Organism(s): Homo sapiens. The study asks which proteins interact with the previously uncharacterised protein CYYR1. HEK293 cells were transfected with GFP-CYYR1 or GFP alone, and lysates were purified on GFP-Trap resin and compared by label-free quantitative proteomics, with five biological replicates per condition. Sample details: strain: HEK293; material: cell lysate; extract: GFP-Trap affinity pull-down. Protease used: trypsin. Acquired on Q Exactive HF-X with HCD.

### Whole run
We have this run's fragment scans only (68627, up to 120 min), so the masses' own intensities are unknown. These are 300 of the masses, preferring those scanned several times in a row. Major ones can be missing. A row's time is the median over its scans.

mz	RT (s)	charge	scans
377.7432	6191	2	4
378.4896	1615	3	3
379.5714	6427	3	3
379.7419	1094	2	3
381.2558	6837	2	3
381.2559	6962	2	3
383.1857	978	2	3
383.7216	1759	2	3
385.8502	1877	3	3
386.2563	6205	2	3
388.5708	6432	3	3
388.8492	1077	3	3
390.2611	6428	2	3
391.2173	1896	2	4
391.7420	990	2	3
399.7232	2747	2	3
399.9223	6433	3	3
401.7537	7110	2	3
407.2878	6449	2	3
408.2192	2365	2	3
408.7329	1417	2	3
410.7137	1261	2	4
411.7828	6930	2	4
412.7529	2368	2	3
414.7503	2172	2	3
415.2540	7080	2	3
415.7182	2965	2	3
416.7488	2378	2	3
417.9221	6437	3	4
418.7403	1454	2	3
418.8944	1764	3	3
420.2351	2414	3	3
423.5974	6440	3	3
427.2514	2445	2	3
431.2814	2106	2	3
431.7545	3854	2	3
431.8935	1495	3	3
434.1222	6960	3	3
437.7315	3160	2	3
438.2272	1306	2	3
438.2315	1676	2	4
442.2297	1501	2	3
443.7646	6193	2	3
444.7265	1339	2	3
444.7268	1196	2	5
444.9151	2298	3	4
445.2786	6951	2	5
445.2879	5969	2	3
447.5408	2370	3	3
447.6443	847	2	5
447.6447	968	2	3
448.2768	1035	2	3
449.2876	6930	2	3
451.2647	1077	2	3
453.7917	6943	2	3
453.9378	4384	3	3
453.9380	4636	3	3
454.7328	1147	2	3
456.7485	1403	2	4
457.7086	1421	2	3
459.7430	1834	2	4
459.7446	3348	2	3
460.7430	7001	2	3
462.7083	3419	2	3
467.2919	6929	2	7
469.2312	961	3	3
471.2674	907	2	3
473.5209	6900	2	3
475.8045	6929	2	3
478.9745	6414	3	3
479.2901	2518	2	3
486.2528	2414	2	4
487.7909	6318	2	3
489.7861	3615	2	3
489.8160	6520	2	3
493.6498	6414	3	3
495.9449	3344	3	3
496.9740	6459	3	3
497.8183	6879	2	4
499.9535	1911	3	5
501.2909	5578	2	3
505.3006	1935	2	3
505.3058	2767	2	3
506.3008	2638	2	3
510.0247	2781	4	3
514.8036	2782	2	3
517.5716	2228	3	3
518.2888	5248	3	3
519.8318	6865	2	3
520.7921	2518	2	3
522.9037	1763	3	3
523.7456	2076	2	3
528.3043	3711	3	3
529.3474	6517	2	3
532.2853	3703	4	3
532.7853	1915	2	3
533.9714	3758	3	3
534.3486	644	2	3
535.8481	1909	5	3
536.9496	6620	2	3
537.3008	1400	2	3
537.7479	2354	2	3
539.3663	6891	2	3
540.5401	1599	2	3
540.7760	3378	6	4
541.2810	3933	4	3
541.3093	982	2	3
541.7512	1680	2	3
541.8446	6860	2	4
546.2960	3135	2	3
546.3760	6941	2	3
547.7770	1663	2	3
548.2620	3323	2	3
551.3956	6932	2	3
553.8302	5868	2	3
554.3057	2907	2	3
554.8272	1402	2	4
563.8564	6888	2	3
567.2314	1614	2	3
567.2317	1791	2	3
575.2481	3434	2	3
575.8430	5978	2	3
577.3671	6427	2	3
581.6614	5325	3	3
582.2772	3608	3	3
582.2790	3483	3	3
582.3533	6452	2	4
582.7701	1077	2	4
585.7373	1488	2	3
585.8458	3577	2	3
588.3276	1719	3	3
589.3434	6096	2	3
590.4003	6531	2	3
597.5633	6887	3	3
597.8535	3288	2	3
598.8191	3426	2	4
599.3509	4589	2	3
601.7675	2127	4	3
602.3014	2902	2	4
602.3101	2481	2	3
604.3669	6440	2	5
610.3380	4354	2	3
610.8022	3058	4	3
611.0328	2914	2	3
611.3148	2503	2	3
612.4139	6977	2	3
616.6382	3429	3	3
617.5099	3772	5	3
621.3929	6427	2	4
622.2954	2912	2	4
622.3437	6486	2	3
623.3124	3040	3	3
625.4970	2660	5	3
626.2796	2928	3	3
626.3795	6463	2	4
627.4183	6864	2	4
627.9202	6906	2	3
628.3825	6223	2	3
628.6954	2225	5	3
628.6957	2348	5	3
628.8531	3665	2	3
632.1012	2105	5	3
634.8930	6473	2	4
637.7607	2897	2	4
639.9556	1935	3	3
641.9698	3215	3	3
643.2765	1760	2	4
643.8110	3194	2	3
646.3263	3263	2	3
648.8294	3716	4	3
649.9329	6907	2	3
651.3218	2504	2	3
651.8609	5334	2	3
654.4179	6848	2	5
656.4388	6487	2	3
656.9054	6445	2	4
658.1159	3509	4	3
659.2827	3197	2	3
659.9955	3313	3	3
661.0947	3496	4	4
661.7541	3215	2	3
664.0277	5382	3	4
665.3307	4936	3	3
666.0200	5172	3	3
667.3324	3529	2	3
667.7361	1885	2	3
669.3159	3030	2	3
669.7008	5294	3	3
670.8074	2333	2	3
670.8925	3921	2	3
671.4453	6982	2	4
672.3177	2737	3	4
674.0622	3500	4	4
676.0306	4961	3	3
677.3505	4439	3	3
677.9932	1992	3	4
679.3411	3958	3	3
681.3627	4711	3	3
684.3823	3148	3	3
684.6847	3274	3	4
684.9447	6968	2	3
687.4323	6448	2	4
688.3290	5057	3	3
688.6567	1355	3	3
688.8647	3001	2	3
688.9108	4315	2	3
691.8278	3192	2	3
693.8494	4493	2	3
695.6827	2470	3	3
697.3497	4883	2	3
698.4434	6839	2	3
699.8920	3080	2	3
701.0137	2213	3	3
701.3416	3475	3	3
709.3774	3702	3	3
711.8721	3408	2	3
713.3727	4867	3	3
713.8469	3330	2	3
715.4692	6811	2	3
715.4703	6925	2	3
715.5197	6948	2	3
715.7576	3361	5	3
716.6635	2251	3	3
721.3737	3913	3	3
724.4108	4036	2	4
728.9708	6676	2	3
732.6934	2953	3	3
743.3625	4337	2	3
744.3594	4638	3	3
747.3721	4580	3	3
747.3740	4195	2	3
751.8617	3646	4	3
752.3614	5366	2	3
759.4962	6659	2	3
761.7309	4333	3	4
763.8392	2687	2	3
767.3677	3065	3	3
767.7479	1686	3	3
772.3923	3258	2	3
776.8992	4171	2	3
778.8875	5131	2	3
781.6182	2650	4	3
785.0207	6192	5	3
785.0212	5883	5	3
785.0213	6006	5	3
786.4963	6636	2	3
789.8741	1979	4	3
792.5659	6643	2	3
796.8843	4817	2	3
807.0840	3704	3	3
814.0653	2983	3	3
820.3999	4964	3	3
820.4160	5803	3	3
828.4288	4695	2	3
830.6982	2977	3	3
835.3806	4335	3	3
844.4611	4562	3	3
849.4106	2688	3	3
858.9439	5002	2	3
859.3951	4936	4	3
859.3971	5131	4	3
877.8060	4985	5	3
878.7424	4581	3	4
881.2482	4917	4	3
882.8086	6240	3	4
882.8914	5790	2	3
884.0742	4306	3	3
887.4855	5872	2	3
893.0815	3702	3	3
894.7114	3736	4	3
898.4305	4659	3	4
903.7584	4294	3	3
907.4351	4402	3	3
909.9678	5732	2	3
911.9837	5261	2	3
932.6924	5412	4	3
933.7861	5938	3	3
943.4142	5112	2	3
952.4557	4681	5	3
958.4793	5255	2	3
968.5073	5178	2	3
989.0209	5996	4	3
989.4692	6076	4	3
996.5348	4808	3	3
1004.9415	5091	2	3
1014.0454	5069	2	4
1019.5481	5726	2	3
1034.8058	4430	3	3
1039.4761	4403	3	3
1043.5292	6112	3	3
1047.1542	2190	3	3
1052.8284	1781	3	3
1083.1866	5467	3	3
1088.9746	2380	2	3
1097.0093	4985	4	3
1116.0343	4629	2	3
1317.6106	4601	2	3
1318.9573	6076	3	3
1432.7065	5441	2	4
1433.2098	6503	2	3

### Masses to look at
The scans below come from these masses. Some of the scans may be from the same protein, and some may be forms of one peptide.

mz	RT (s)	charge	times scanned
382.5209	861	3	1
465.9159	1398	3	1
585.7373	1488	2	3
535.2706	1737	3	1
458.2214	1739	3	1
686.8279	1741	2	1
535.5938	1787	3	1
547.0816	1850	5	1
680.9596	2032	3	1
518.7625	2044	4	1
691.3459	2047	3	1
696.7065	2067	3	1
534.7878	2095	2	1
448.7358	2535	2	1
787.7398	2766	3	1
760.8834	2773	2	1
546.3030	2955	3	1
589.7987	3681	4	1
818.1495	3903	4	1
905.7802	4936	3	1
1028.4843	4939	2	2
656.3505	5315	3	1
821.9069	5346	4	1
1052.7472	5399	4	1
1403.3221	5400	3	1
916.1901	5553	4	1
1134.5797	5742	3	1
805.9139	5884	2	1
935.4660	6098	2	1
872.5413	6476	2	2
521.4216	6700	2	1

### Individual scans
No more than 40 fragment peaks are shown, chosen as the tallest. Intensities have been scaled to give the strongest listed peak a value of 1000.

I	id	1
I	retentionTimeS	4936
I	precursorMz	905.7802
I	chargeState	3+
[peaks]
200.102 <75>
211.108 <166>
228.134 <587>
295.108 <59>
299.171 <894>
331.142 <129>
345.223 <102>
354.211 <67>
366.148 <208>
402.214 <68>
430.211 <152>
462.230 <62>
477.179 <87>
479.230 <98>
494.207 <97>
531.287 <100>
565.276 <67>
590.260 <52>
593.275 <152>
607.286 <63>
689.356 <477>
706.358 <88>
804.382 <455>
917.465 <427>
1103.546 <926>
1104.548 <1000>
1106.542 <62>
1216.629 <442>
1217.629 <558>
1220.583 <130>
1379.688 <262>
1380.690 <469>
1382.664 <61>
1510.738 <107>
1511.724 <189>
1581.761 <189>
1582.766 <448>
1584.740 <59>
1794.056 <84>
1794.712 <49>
Fragment matches: y9 1106.542; y11 +GG 1220.583; y14 +TFL 1581.761; b13 1382.664
Ranked matches:
* GVFEVKSTNGDTFLGGEDFDQALLR, probability 60%
* none of these, probability 40%
Protein: Stress-70 protein, mitochondrial (HSPA9, P38646), if the peptide is right
Probable second peptide in the scan: VQAMYIWIDGTGEGLR (2+, m/z 904.95): b2 228.134; b3 299.171; y3 345.223; b4 430.211; y5 531.287; b5 593.275; y7 689.356; b6 706.358; y8 804.382; y9 917.465; y10 1103.546; y11 1216.629; y12 1379.688; y13 1510.738

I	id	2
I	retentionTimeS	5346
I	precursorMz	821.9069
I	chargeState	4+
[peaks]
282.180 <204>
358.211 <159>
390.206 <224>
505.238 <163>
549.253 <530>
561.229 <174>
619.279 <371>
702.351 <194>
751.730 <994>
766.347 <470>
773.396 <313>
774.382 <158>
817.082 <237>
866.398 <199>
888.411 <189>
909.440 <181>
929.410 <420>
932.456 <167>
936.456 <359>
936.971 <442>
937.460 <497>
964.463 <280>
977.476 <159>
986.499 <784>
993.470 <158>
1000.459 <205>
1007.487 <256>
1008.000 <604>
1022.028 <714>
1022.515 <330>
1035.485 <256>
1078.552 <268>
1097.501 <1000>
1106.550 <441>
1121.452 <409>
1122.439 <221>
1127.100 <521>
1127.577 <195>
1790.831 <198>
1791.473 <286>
Fragment matches: y3 +SQR 390.206; y4 +D 505.238; y5 +N 619.279; y6 +F 766.347; y7 +Y 929.410; y9 +PA 1097.501; y9²⁺ 549.253; b16²⁺ 888.411
Ranked matches:
* M(+15.99)KETAENYLGHTAKNAVITVPAYFNDSQR, probability 90%
Protein: Stress-70 protein, mitochondrial (HSPA9, P38646)

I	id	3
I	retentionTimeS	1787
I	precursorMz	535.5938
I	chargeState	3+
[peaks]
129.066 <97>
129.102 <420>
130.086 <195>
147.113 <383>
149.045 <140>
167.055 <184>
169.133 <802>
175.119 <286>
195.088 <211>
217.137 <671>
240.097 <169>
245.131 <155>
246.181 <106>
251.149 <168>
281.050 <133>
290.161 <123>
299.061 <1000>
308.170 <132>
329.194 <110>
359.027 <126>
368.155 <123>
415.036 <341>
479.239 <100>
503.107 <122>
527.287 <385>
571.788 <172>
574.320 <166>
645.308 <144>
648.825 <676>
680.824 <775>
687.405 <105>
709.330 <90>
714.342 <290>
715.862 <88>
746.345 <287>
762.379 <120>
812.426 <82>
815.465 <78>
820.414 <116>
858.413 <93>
Fragment matches: y3 +RPG 329.194; y8 858.413; y10²⁺ +QR 571.788; y11²⁺ +M(+15.99) 645.308; y12²⁺ +A 680.824; y13²⁺ +M 746.345; b2 +LM 245.131; y12-CH4SO²⁺ 648.825; y13-CH4SO²⁺ 714.342; a2 217.137
Ranked matches:
* LMAM(+15.99)QRPGPYDRPG, probability 90%
Protein: Heterogeneous nuclear ribonucleoprotein H (HNRNPH1, P31943) (or a close relative)

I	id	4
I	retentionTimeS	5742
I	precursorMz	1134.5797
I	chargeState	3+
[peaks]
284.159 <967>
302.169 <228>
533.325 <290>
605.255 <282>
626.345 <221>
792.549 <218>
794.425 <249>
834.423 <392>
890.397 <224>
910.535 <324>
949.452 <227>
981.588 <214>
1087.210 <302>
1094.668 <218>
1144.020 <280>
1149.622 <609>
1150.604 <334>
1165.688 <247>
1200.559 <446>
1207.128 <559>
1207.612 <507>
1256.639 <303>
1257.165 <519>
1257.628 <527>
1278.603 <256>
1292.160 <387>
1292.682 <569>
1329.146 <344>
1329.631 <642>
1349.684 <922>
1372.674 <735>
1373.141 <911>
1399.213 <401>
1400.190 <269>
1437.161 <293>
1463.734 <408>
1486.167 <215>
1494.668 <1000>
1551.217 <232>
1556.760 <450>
Fragment matches: y8 910.535; y9 +A 981.588; y10 +L 1094.668; y11 +A 1165.688; y22²⁺ 1149.622; y23²⁺ +D 1207.128; y24²⁺ +V 1256.639; y25²⁺ +A 1292.160; y26²⁺ +D 1349.684; y27²⁺ +V 1399.213; y28²⁺ +E 1463.734; y30²⁺ +GE 1556.760; y31³⁺ +F 1087.210; b6 605.255; b9 +VDA 890.397
Ranked matches:
* AAFGEEVDAVDTGISRETSSDVALASHILTALR, probability 90%
Protein: DNA fragmentation factor subunit alpha (DFFA, O00273)

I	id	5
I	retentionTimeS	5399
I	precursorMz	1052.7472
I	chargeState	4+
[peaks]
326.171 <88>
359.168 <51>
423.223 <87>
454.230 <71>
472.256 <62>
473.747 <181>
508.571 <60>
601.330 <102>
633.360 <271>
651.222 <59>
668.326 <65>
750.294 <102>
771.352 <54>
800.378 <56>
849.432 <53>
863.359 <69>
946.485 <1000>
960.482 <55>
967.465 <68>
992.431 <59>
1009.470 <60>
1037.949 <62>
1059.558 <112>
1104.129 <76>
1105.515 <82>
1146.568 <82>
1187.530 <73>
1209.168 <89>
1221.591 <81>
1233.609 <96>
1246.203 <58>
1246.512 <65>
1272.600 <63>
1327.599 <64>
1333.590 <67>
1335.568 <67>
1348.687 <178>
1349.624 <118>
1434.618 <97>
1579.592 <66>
Fragment matches: y3 +FEK 423.223; y5 +PI 633.360; y7 +SE 849.432; y8 +P 946.485; y8²⁺ 473.747; y9 +L 1059.558; y12 +DSS 1348.687; b6 651.222; b7 +V 750.294; b9 +LE 992.431; b10 +L 1105.515; b12 +DD 1335.568; b13 +V 1434.618; internal PLD 326.171; internal PLDQ 454.230; internal PLDQVD 668.326
Ranked matches:
* AGDDYEVLELDDVPKENSSGSSPLDQVDSSLPSEPIFEK, probability 90%
Protein: E3 ubiquitin-protein ligase Praja-2 (PJA2, O43164)

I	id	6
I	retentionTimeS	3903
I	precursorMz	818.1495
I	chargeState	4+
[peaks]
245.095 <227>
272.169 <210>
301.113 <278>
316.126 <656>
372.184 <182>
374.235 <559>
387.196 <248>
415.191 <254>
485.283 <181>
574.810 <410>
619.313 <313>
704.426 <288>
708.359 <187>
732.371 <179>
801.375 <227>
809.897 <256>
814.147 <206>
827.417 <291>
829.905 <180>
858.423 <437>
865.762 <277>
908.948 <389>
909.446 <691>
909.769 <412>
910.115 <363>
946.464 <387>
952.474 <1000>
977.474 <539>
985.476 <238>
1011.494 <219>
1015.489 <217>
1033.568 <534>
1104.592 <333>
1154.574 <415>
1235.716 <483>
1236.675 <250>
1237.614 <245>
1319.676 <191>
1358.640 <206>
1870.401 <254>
Fragment matches: y6²⁺ 374.235; y10²⁺ 574.810; y15²⁺ 829.905; y16²⁺ +G 858.423; y17²⁺ +T 908.948; y18²⁺ +H 977.474; y20³⁺ +LK 732.371; y22³⁺ +WV 827.417; y23³⁺ +D 865.762; y24³⁺ +M 909.446; y25³⁺ +E 952.474; y26³⁺ +V 985.476; b3 +SNN 316.126; b4 +V 415.191; a4 387.196; internal AND 301.113
Ranked matches:
* SNNVEMDWVLKHTGPNSPDTANDGFVRLR, probability 90%
Protein: Heterogeneous nuclear ribonucleoprotein H (HNRNPH1, P31943)

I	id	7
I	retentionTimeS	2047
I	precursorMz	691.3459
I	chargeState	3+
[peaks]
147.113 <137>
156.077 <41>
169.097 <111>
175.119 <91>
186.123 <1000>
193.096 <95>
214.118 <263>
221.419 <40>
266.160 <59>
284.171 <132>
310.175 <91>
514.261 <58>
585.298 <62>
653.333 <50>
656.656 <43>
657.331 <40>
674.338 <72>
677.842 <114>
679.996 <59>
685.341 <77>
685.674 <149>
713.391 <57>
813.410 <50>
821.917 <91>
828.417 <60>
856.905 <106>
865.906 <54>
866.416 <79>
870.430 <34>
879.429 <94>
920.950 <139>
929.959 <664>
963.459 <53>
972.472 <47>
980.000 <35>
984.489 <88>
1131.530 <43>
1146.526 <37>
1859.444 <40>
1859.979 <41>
Fragment matches: y1 +K 147.113; y2 +H 284.171; y4 +TE 514.261; y5 +A 585.298; y6 +K 713.391; y7 +D 828.417; y14²⁺ 821.917; y15²⁺ +D 879.429; y16²⁺ +T 929.959; y17³⁺ +V 653.333; b2 +NV 214.118; b10 1131.530; b17²⁺ 963.459; y2-H2O 266.160; y14-NH3²⁺ 813.410; y15-H2O²⁺ 870.430; y16-H2O²⁺ 920.950; a2 186.123; precursor-H2O³⁺ 685.341; precursor-NH3³⁺ 685.674
Ranked matches:
* NVTDSLRESEIDKATEHK, probability 99%
Protein: Oxysterol-binding protein-related protein 11 (OSBPL11, Q9BXB4)

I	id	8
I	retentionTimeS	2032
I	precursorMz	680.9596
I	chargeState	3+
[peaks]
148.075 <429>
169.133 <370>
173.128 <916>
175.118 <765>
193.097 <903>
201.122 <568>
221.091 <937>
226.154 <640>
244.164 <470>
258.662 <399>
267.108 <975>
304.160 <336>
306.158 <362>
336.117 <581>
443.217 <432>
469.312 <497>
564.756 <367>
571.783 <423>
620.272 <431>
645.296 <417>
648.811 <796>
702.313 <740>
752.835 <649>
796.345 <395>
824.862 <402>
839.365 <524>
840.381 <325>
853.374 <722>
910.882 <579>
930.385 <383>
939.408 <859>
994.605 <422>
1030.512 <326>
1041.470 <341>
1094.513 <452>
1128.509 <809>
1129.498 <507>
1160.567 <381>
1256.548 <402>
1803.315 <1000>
Fragment matches: y1 +R 175.118; y2 +M 306.158; y3 +H 443.217; y5 +CV 645.296; y7 +GH 839.365; y9 +TT 1041.470; y10 +S 1128.509; y10²⁺ 564.756; y11 +Q 1256.548; y12²⁺ +F 702.313; y13²⁺ +T 752.835; y14²⁺ +S 796.345; y15²⁺ +G 824.862; y16²⁺ +G 853.374; y17²⁺ +D 910.882; y18²⁺ +G 939.408; b2 +YG 221.091; b3 +D 336.117; y11-NH3²⁺ 620.272; y18-H2O²⁺ 930.385; a2 193.097
Ranked matches:
* YGDGGSTFQSTTGHCVHMR, probability 99%
Protein: Heterogeneous nuclear ribonucleoprotein H (HNRNPH1, P31943)

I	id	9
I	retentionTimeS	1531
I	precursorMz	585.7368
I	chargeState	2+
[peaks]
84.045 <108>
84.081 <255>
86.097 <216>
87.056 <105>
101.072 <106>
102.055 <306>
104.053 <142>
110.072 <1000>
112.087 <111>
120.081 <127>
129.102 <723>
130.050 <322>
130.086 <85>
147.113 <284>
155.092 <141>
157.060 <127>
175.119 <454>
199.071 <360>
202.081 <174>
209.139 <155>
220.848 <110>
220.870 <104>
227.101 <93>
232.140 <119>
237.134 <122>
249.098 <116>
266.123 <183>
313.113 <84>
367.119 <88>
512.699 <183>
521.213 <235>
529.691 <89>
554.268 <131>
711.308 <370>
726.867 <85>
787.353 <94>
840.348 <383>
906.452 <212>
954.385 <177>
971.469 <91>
Fragment matches: nothing assigned
Ranked matches: no reliable match

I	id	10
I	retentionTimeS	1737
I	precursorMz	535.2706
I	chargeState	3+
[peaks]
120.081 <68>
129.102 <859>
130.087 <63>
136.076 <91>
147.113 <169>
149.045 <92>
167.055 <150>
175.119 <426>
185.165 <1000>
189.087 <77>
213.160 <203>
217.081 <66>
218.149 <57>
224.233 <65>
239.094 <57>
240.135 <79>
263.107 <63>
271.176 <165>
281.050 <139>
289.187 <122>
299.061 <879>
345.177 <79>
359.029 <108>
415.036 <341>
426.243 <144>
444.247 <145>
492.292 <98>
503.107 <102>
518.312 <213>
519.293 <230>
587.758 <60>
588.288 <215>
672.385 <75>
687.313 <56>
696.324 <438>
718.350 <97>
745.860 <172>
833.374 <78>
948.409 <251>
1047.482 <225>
Fragment matches: y1 +K 147.113; y2 +A 218.149; y3 +A 289.187; y4 +H 426.243; y6 +YE 718.350; y7 +D 833.374; y8 +D 948.409; y9 +V 1047.482; y10²⁺ +K 588.288; y12²⁺ +SE 696.324; y13²⁺ +V 745.860; b2 +LV 213.160; y1-H2O 129.102; y1-NH3 130.087; y3-H2O 271.176; y12-H2O²⁺ 687.313; a2 185.165; internal SE-CO 189.087; internal SE 217.081; internal SEK 345.177; internal VSEK 444.247; imm Y 136.076
Ranked matches:
* LVSEKVDDYEHAAK, probability 99%
Protein: mRNA cap guanine-N(7) methyltransferase (RNMT, O43148)

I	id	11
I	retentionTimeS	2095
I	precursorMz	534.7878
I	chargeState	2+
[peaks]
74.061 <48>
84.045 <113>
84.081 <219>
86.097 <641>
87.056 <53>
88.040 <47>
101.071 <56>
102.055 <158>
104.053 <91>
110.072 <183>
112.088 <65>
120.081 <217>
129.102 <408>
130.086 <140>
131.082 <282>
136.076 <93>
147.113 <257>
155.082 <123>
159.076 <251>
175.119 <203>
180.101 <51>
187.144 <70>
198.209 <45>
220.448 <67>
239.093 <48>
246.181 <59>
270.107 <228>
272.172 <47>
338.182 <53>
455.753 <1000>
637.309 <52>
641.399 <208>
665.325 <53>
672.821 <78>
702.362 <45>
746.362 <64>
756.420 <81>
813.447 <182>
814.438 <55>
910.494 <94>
Fragment matches: y1 +K 147.113; y2 +V 246.181; y6 641.399; y7 +D 756.420; y8 +G 813.447; y9 +P 910.494; y9²⁺ 455.753; b2 +SA 159.076; y1-H2O 129.102; y1-NH3 130.086; a2 131.082; internal PG 155.082; internal PGD 270.107; imm K-NH3 84.081; imm L/I 86.097; imm N 87.056; imm D 88.040
Ranked matches:
* SAPGDPNALVK, probability 99%
Protein: Fanconi anemia core complex-associated protein 100 (FAAP100, Q0VG06)

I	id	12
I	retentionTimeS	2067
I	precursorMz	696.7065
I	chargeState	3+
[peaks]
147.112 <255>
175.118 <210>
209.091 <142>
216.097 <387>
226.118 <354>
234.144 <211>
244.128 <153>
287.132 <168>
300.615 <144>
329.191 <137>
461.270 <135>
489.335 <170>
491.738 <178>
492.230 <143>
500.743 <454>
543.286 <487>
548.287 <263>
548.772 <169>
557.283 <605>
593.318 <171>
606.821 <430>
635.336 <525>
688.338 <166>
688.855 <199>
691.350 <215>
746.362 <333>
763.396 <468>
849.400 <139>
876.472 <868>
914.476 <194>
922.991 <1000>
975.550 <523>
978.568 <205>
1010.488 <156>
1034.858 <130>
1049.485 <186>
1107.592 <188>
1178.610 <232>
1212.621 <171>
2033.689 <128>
Fragment matches: y1 +K 147.112; y2 +S 234.144; y5 +GGL 461.270; y7 +SS 635.336; y8 +Q 763.396; y9 +I 876.472; y10 +V 975.550; y18²⁺ 922.991; b2 +DK 244.128; b9²⁺ 500.743; b10²⁺ +I 557.283; b11 +V 1212.621; b11²⁺ 606.821; y8-NH3 746.362; y18-NH3²⁺ 914.476; b2-H2O 226.118; b9-H2O²⁺ 491.738; b9-NH3²⁺ 492.230; b10-H2O²⁺ 548.287; b10-NH3²⁺ 548.772; internal QS 216.097
Ranked matches:
* DKGTGREQQIVIQSSGGLSK, probability 90%
Protein: Stress-70 protein, mitochondrial (HSPA9, P38646)

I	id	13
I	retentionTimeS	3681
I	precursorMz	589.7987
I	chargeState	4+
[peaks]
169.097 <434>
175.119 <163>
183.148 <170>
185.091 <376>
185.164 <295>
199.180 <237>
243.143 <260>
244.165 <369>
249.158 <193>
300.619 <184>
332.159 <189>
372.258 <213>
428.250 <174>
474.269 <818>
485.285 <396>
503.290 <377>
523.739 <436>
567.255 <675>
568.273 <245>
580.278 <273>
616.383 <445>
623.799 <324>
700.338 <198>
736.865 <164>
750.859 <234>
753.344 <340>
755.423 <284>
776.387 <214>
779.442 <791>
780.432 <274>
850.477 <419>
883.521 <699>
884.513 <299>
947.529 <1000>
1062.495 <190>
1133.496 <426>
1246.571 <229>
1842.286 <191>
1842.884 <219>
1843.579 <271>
Fragment matches: y4 503.290; y5 +L 616.383; y6 +Y 779.442; y7 +A 850.477; y8 +P 947.529; y8²⁺ 474.269; b2 +SP 185.091; b10 1133.496; b10²⁺ 567.255; b11 +I 1246.571; b11²⁺ 623.799; y4-H2O 485.285; internal PA 169.097; internal NK 243.143; internal YPA 332.159
Ranked matches:
* SPADQDRFICIYPAYLNNKK, probability 90%
Protein: Signal recognition particle 19 kDa protein (SRP19, P09132)

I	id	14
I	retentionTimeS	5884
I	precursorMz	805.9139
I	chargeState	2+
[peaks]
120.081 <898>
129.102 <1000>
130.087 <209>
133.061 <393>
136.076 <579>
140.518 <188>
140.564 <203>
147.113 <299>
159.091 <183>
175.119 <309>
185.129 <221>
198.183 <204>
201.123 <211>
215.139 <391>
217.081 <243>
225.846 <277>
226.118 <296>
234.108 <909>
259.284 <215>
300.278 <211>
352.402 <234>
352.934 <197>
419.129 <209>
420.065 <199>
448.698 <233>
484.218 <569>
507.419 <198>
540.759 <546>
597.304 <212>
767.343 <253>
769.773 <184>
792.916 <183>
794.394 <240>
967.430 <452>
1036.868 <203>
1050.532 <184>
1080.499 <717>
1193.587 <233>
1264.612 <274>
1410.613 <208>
Fragment matches: y1 +N 133.061; y2 +T 234.108; b7 767.343; b8²⁺ +E 448.698; b9 +A 967.430; b9²⁺ 484.218; b10 +L 1080.499; b10²⁺ 540.759; b11 +I 1193.587; b11²⁺ 597.304; b12 +A 1264.612; y2-NH3 217.081
Ranked matches:
* EHMGNVVEALIALTN, probability 95%
Protein: Huntingtin-interacting protein K (HYPK, Q9NX55)

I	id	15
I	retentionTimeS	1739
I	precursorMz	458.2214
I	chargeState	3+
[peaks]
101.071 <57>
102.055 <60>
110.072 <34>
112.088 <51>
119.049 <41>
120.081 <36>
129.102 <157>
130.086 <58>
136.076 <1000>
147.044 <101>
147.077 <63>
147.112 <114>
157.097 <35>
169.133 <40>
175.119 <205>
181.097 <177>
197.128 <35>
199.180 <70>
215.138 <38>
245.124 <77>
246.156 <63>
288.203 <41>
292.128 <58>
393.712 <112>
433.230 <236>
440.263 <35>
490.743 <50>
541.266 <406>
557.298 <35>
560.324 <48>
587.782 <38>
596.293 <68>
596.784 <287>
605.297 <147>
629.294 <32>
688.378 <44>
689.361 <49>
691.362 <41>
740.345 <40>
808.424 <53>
Fragment matches: y1 +R 175.119; y6²⁺ 433.230; y7²⁺ +D 490.743; y8²⁺ +T 541.266; y9²⁺ +Q 605.297; b2 +YQ 292.128; y9-H2O²⁺ 596.293; y9-NH3²⁺ 596.784; imm Q 101.071; imm E 102.055; imm R-NH3 112.088; imm Y 136.076
Ranked matches:
* YQTDLYERER, probability 99%
Protein: Peptidyl-prolyl cis-trans isomerase-like 4 (PPIL4, Q8WUA2)

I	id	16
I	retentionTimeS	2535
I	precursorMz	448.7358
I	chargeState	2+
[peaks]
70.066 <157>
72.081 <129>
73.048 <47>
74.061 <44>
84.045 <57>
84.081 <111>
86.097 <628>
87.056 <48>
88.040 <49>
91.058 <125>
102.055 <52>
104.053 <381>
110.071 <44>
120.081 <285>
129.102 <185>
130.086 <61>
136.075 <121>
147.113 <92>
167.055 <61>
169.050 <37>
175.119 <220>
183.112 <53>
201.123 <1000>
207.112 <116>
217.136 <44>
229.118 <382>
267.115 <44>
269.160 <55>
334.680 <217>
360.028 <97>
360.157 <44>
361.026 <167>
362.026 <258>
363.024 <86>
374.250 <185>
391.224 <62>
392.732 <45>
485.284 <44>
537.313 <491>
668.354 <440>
Fragment matches: y1 +R 175.119; y4 +SFK 537.313; y4²⁺ 269.160; y5 +M 668.354; y5²⁺ 334.680; b2 +(+42.01)-VS 229.118; b3 +M 360.157; a2 201.123; imm V 72.081; imm K-NH3 84.081; imm M 104.053; imm F 120.081
Ranked matches:
* (+42.01)-VSMSFKR, probability 65%
* none of these, probability 35%
Protein: Lysosomal-associated transmembrane protein 4A (LAPTM4A, Q15012), if the peptide is right

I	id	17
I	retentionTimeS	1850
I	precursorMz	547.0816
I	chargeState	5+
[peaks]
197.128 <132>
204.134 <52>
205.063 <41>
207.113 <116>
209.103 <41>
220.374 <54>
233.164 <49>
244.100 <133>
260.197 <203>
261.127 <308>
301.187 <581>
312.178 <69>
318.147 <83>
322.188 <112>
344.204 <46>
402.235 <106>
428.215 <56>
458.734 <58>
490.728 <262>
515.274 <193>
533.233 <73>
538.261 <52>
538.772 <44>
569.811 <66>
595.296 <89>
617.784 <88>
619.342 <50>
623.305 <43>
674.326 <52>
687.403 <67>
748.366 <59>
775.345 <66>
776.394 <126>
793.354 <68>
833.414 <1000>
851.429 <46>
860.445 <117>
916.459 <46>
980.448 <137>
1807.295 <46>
Fragment matches: y2 +LK 260.197; y6 687.403; y6²⁺ 344.204; y11²⁺ 617.784; y12²⁺ +L 674.326; b3 +LAH 322.188; b10²⁺ 569.811; b11²⁺ +V 619.342; b5-H2O 515.274
Ranked matches:
* LAHPNKPKDHVFLCEGEEPKSDLK, probability 90%
Protein: Jupiter microtubule associated homolog 2 (JPT2, Q9H910)

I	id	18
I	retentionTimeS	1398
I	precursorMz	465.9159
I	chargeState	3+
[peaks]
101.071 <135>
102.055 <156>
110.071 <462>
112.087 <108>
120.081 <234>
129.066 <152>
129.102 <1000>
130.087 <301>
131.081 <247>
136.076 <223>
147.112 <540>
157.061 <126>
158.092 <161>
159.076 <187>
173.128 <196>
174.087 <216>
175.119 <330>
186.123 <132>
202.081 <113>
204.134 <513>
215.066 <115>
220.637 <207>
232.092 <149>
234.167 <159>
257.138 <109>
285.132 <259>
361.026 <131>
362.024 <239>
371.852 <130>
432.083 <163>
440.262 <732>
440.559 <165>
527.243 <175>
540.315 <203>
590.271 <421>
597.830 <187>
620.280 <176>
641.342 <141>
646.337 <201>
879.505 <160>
Fragment matches: y1 +K 147.112; y8 879.505; y8²⁺ 440.262; y10²⁺ +SL 540.315; y11²⁺ +D 597.830; y12²⁺ +S 641.342; b2 +NS 202.081; y1-H2O 129.102; y1-NH3 130.087; a2 174.087; imm H 110.071; imm R-NH3 112.087
Ranked matches:
* NSDSLPHRLSAAK, probability 90%
Protein: N-alpha-acetyltransferase 15, NatA auxiliary subunit (NAA15, Q9BXJ9)

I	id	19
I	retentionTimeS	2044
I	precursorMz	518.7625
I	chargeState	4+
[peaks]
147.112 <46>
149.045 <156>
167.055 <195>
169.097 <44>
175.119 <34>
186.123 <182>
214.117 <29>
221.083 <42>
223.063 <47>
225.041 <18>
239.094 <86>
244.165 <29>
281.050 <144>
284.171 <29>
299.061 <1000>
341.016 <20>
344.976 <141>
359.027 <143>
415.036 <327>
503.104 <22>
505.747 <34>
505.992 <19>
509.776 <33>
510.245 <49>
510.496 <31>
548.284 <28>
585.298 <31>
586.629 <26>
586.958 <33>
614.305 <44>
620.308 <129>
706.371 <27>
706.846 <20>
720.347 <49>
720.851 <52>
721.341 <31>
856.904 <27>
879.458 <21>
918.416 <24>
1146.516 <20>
Same neutral mass as scan 7, at another charge and at about the same time. Recurring here: scan 7's b2, y1, y2 and y5.
Fragment matches: y1 +K 147.112; y2 +H 284.171; y5 +ATE 585.298; y14³⁺ 548.284; y15³⁺ +D 586.629; y16³⁺ +T 620.308; b2 +NV 214.117; a2 186.123; y15³⁺ isotope 586.958
Ranked matches:
* NVTDSLRESEIDKATEHK, probability 90%
Protein: Oxysterol-binding protein-related protein 11 (OSBPL11, Q9BXB4)

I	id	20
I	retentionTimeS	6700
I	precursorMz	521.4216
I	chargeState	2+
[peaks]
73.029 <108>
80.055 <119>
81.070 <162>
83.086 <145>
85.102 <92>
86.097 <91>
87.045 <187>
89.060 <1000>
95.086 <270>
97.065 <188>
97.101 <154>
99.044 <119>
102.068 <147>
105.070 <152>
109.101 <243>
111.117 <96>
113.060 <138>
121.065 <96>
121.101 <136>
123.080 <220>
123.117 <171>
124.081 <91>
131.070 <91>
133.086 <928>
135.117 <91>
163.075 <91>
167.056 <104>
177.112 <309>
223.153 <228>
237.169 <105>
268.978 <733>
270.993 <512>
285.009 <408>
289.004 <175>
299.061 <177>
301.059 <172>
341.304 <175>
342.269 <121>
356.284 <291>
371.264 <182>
Fragment matches: nothing assigned
Ranked matches: none found

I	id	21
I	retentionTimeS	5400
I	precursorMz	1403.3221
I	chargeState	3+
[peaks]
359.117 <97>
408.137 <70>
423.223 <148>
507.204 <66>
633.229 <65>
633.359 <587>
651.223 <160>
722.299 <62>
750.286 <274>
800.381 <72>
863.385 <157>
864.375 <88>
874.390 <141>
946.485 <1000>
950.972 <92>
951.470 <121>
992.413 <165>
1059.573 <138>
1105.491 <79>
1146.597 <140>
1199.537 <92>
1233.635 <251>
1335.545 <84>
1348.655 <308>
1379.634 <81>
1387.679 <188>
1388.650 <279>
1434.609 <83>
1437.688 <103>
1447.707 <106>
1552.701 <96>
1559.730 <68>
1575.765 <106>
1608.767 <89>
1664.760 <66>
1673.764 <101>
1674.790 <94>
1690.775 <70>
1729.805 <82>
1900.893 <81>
Same neutral mass as scan 5, at another charge and at about the same time. The peaks in common include that scan's b9, b10, b12, b13, y3, y5, y8 and y9.
Fragment matches: y3 +FEK 423.223; y5 +PI 633.359; y8 +PSE 946.485; y9 +L 1059.573; y10 +S 1146.597; y11 +S 1233.635; y12 +D 1348.655; y13 +V 1447.707; y14 +Q 1575.765; y15 +D 1690.775; y17²⁺ +PL 950.972; y26²⁺ 1387.679; y30²⁺ 1608.767; y32²⁺ +LE 1729.805; y38³⁺ 1379.634; b4 359.117; b6 +YE 651.223; b7 +V 750.286; b8 +L 863.385; b9 +E 992.413; b10 +L 1105.491; b12 +DD 1335.545; b13 +V 1434.609; y15-NH3 1673.764; y31-NH3²⁺ 1664.760; a7 722.299; internal DYE 408.137; internal DYEV 507.204; y17²⁺ isotope 951.470
Ranked matches:
* AGDDYEVLELDDVPKENSSGSSPLDQVDSSLPSEPIFEK, probability 90%
Protein: E3 ubiquitin-protein ligase Praja-2 (PJA2, O43164)

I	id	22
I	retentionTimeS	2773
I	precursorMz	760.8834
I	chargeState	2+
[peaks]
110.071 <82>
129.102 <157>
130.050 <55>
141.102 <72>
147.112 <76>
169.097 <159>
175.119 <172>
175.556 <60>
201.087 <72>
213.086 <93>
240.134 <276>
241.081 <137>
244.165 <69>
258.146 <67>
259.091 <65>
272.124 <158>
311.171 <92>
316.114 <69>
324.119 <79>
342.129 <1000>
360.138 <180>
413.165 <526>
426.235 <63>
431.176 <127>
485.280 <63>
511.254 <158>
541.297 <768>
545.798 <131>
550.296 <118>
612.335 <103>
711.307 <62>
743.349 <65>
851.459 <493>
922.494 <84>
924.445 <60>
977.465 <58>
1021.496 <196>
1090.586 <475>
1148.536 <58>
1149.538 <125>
Fragment matches: y1 +K 147.112; y5 541.297; y6 +A 612.335; y9 +PAA 851.459; y9²⁺ 426.235; y10 +A 922.494; y12 +PA 1090.586; y12²⁺ 545.798; b1 +(+42.01)-S 130.050; b2 +E 259.091; b3 +T 360.138; b4 +A 431.176; y1-H2O 129.102; y2-H2O 258.146; b2-H2O 241.081; b3-H2O 342.129; b4-H2O 413.165; internal AP-CO 141.102; internal AP 169.097; internal AE 201.087; internal APA 240.134; internal APAA 311.171
Ranked matches:
* (+42.01)-SETAPAAPAAAPPAEK, probability 98%
Protein: Histone H1.2 (H1-2, P16403)

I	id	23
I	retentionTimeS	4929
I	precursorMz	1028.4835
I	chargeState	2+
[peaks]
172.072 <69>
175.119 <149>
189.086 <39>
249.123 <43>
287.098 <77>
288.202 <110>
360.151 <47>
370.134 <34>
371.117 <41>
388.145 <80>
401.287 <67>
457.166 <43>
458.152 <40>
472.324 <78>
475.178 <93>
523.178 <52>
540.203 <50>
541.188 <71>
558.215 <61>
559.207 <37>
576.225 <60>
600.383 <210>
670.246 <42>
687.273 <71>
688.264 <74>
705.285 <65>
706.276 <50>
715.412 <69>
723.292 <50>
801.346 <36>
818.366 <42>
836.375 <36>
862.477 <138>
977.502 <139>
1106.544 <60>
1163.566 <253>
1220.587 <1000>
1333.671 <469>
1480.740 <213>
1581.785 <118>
Fragment matches: y1 +R 175.119; y2 +L 288.202; y3 +L 401.287; y4 +A 472.324; y5 +Q 600.383; y6 +D 715.412; y7 +F 862.477; y8 +D 977.502; y9 +E 1106.544; y10 +G 1163.566; y11 +G 1220.587; y12 +L 1333.671; y13 +F 1480.740; y14 +T 1581.785; b2 +ST 189.086; b4 +NG 360.151; b5 +D 475.178; b6 +T 576.225; b7 +F 723.292; b8 +L 836.375; b5-H2O 457.166; b5-NH3 458.152; b6-H2O 558.215; b7-H2O 705.285; b8-H2O 818.366; internal NG 172.072; internal TF 249.123; internal NGD 287.098; internal TNGD 388.145
Ranked matches:
* STNGDTFLGGEDFDQALLR, probability 99%
Protein: Stress-70 protein, mitochondrial (HSPA9, P38646)

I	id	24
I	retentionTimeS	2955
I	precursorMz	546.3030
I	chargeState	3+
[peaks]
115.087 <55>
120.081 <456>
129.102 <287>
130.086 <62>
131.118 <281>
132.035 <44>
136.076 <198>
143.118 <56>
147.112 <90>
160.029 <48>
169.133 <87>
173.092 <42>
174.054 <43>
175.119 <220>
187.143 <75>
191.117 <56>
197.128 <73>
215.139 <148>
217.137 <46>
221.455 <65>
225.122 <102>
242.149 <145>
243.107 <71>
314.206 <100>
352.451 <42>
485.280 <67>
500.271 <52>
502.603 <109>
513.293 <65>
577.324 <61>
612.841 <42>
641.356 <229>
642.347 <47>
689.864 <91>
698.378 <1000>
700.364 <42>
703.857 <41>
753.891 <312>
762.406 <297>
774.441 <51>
Fragment matches: y1 +R 175.119; y8²⁺ 513.293; y9²⁺ +Q 577.324; y10²⁺ +A 612.841; y11²⁺ +G 641.356; y12²⁺ +N 698.378; y13²⁺ +Q 762.406; b2 +IQ 242.149; y12-NH3²⁺ 689.864; y13-NH3²⁺ 753.891; b2-NH3 225.122; internal QN 243.107; imm F 120.081; imm Y 136.076
Ranked matches:
* IQNGAQGIRFIYTR, probability 99%
Protein: Heterogeneous nuclear ribonucleoprotein H (HNRNPH1, P31943)

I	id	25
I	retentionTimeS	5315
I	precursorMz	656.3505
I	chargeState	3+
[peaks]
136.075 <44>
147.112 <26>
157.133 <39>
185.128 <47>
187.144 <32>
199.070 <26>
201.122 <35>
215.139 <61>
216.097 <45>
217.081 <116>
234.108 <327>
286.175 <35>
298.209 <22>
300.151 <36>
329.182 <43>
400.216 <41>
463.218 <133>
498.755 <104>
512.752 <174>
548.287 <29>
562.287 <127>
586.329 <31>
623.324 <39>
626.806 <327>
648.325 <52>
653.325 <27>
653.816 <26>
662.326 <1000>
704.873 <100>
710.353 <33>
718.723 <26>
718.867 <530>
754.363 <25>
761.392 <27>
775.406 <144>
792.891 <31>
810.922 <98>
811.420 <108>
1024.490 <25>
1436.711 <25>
Against scan 14, this peptide measures about 356.22 Da heavier. The peaks in common include that scan's y2. Moved by the same mass, divided by the ion's charge: that scan's b8²⁺ to 626.806 (b11²⁺ here), b9²⁺ to 662.326 (b12²⁺ here), b10²⁺ to 718.867 (b13²⁺ here), b11²⁺ to 775.406 (b14²⁺ here).
Fragment matches: y2 +TN 234.108; b2 +SL 201.122; b5 +REH 623.324; b6 +M 754.363; b8²⁺ +GN 463.218; b9 +V 1024.490; b9²⁺ 512.752; b10²⁺ +V 562.287; b11²⁺ +E 626.806; b12²⁺ +A 662.326; b13²⁺ +L 718.867; b14²⁺ +I 775.406; b15²⁺ +A 810.922; y2-H2O 216.097; y2-NH3 217.081; y3-H2O 329.182; y4-H2O 400.216; b12-H2O²⁺ 653.325; b12-NH3²⁺ 653.816; b13-NH3²⁺ 710.353; internal AL-CO 157.133; internal AL 185.128; internal LT-CO 187.144; internal LT 215.139; internal ALT 286.175; internal ALI 298.209; b15²⁺ isotope 811.420
Ranked matches:
* SLREHMGNVVEALIALTN, probability 99%
Protein: Huntingtin-interacting protein K (HYPK, Q9NX55)

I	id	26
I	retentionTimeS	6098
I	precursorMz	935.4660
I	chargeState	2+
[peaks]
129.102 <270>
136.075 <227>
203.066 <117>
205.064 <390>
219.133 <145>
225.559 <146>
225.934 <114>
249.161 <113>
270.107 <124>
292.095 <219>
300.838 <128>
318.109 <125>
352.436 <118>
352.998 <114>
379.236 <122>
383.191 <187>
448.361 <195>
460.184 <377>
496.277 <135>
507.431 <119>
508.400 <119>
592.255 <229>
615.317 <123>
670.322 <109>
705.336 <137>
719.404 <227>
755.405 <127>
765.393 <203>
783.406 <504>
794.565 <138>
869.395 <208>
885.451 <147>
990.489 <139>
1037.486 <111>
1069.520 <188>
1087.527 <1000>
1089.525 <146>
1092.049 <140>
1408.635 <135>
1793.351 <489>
Fragment matches: y2 +SI 219.133; y7 592.255; y8 +L 705.336; y12 1087.527; b2 +M(+15.99)G 205.064; b3 +S 292.095; b5 +PA 460.184; b7 +PL 670.322; b8 +L 783.406; y12-H2O 1069.520; b8-CH4SO 719.404; b8-H2O 765.393; a8 755.405; internal SD 203.066; internal PGD 270.107; internal PAPL 379.236; internal LPGD 383.191; internal PGDLL 496.277
Ranked matches:
* M(+15.99)GSPAPLLPGDLLGGGSDSI, probability 90%
Protein: Trinucleotide repeat-containing gene 6B protein (TNRC6B, Q9UPQ9)

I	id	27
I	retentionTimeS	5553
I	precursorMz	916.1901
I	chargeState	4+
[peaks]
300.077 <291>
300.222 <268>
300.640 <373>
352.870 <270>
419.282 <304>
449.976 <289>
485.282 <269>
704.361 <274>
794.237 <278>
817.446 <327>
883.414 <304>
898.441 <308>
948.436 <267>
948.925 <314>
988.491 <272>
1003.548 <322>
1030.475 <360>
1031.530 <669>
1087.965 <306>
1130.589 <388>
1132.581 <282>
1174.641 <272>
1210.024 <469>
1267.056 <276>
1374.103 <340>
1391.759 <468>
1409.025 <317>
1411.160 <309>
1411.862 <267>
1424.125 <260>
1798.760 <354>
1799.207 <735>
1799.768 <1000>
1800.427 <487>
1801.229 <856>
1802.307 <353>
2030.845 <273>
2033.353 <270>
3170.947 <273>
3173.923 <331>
Fragment matches: y7 883.414; y16²⁺ 948.436; y20²⁺ 1210.024; b6 704.361; b7 +I 817.446; b9 +VD 1031.530; b10 +V 1130.589; a9 1003.548
Ranked matches:
* LKAEDFIVDVINMDYGMQEKNPIDHVSFYCK, probability 60%
* none of these, probability 40%
Protein: Deoxynucleoside triphosphate triphosphohydrolase SAMHD1 (SAMHD1, Q9Y3Z3), if the peptide is right

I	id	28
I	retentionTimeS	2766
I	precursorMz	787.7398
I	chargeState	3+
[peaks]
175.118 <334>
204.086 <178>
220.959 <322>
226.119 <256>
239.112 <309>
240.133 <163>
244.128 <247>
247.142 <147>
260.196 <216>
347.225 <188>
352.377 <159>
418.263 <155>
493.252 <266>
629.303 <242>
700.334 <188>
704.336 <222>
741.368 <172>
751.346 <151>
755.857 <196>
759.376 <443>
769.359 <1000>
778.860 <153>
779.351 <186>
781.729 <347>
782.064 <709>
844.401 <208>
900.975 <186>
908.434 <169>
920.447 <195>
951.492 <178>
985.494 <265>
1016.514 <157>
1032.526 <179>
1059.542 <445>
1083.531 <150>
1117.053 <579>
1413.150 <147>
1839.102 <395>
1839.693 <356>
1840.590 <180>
Fragment matches: y2 +LK 260.196; y3 +S 347.225; y4 +A 418.263; y17²⁺ 900.975; y18²⁺ +T 951.492; y20²⁺ +SE 1059.542; y21²⁺ +D 1117.053; b2 +KD 244.128; b16²⁺ 844.401; b17²⁺ +Q 908.434; b2-H2O 226.119; b15-H2O²⁺ 778.860; b15-NH3²⁺ 779.351; precursor-H2O³⁺ 781.729; precursor-NH3³⁺ 782.064
Ranked matches:
* KDSETGENIRQAASSLQQASLK, probability 90%
Protein: Stress-70 protein, mitochondrial (HSPA9, P38646)

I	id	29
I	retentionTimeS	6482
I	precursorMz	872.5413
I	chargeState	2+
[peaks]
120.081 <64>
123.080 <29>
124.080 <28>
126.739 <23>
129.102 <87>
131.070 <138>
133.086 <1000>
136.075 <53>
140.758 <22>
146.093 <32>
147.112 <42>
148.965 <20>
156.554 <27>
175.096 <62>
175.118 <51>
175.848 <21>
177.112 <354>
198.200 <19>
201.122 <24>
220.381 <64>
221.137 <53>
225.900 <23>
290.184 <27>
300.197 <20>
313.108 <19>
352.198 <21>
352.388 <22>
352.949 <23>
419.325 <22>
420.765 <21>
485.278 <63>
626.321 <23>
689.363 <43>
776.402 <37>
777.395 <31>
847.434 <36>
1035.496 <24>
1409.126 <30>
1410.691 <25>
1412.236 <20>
Fragment matches: nothing assigned
Ranked matches: no reliable match

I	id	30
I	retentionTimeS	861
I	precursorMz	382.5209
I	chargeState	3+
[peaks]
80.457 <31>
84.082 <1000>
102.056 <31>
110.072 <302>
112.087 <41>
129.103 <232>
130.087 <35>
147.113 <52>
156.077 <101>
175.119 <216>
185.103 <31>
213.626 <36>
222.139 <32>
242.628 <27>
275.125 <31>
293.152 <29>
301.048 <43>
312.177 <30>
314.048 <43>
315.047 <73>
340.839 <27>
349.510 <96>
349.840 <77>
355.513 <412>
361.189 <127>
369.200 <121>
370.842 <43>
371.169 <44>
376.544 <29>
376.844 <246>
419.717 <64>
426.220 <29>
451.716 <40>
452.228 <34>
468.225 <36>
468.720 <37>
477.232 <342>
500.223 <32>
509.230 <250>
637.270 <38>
Fragment matches: y1 +R 175.119; y2 +H 312.177; y3 +G 369.200; y3²⁺ 185.103; y7²⁺ 451.716; y8²⁺ +D 509.230; y7-CH4SO²⁺ 419.717; y8-CH4SO²⁺ 477.232; y8-H2O²⁺ 500.223; precursor-CH4SO³⁺ 361.189; precursor-NH3³⁺ 376.844; imm K-NH3 84.082; imm E 102.056; imm H 110.072; imm R-NH3 112.087
Ranked matches:
* KDRETM(+15.99)GHR, probability 99%
Protein: Heterogeneous nuclear ribonucleoprotein H (HNRNPH1, P31943) (or a close relative)

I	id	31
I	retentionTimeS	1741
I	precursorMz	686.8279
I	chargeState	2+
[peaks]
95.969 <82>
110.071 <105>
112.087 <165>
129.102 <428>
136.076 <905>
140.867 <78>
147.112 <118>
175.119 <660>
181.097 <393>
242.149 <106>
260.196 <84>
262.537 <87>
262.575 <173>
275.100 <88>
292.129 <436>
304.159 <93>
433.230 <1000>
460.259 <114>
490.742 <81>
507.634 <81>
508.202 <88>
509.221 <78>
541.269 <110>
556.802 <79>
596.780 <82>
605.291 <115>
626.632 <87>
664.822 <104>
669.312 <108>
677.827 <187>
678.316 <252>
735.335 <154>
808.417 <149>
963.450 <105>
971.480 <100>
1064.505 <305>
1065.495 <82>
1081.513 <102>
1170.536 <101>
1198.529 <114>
Same neutral mass as scan 15, at another charge and at about the same time. The peaks in common include that scan's b2, y1, y6²⁺, y7²⁺, y8²⁺ and y9²⁺.
Fragment matches: y1 +R 175.119; y2 +E 304.159; y3 +R 460.259; y6²⁺ +LYE 433.230; y7²⁺ +D 490.742; y8 +T 1081.513; y8²⁺ 541.269; y9²⁺ +Q 605.291; b2 +YQ 292.129; b4 +TD 508.202; b9 1198.529; y5-NH3 735.335; y7-NH3 963.450; y8-NH3 1064.505; y9-NH3²⁺ 596.780; b2-NH3 275.100; a9 1170.536; precursor-H2O²⁺ 677.827; precursor-NH3²⁺ 678.316; imm R-NH3 112.087; imm Y 136.076
Ranked matches:
* YQTDLYERER, probability 99%
Protein: Peptidyl-prolyl cis-trans isomerase-like 4 (PPIL4, Q8WUA2)

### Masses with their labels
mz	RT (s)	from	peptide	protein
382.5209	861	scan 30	KDRETM(+15.99)GHR	HNRNPH1 (or a close relative)
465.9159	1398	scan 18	NSDSLPHRLSAAK	NAA15
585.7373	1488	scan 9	unknown	-
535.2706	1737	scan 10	LVSEKVDDYEHAAK	RNMT
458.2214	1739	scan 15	YQTDLYERER	PPIL4
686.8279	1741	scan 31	YQTDLYERER	PPIL4
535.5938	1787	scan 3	LMAM(+15.99)QRPGPYDRPG	HNRNPH1 (or a close relative)
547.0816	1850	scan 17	LAHPNKPKDHVFLCEGEEPKSDLK	JPT2
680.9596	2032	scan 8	YGDGGSTFQSTTGHCVHMR	HNRNPH1
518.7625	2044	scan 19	NVTDSLRESEIDKATEHK	OSBPL11
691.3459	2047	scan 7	NVTDSLRESEIDKATEHK	OSBPL11
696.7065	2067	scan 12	DKGTGREQQIVIQSSGGLSK	HSPA9
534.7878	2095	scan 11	SAPGDPNALVK	FAAP100
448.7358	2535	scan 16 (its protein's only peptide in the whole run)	(+42.01)-VSMSFKR (uncertain)	LAPTM4A, if the peptide is right (rests on one peptide)
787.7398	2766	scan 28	KDSETGENIRQAASSLQQASLK	HSPA9
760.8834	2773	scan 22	(+42.01)-SETAPAAPAAAPPAEK	H1-2
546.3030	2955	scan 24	IQNGAQGIRFIYTR	HNRNPH1
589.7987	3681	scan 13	SPADQDRFICIYPAYLNNKK	SRP19
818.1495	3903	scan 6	SNNVEMDWVLKHTGPNSPDTANDGFVRLR	HNRNPH1
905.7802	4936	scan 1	GVFEVKSTNGDTFLGGEDFDQALLR (uncertain)	HSPA9, if the peptide is right
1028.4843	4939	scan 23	STNGDTFLGGEDFDQALLR	HSPA9
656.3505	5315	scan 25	SLREHMGNVVEALIALTN	HYPK
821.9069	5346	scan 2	M(+15.99)KETAENYLGHTAKNAVITVPAYFNDSQR	HSPA9
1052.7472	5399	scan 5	AGDDYEVLELDDVPKENSSGSSPLDQVDSSLPSEPIFEK	PJA2
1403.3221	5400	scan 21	AGDDYEVLELDDVPKENSSGSSPLDQVDSSLPSEPIFEK	PJA2
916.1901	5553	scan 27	LKAEDFIVDVINMDYGMQEKNPIDHVSFYCK (uncertain)	SAMHD1, if the peptide is right
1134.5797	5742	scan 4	AAFGEEVDAVDTGISRETSSDVALASHILTALR	DFFA
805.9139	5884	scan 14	EHMGNVVEALIALTN	HYPK
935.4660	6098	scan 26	M(+15.99)GSPAPLLPGDLLGGGSDSI	TNRC6B
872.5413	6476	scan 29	unknown	-
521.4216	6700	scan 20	unknown	-

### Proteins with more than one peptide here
- Scans 2, 12, 23 and 28: 4 peptides of Stress-70 protein, mitochondrial (HSPA9, P38646). These scans cover residues 174-202, 266-284, 536-555 and 625-646 of its 679 residues. Scan 1 may belong here too.
- Scans 3, 6, 8, 24 and 30: 5 peptides of Heterogeneous nuclear ribonucleoprotein H (HNRNPH1, P31943). These scans cover residues 36-49, 73-81, 88-116, 201-214 and 276-294 of its 449 residues. 2 of the peptides could also come from a close relative.
- Scans 14 and 25: 2 peptides of Huntingtin-interacting protein K (HYPK, Q9NX55). These scans cover residues 104-121 of its 121 residues.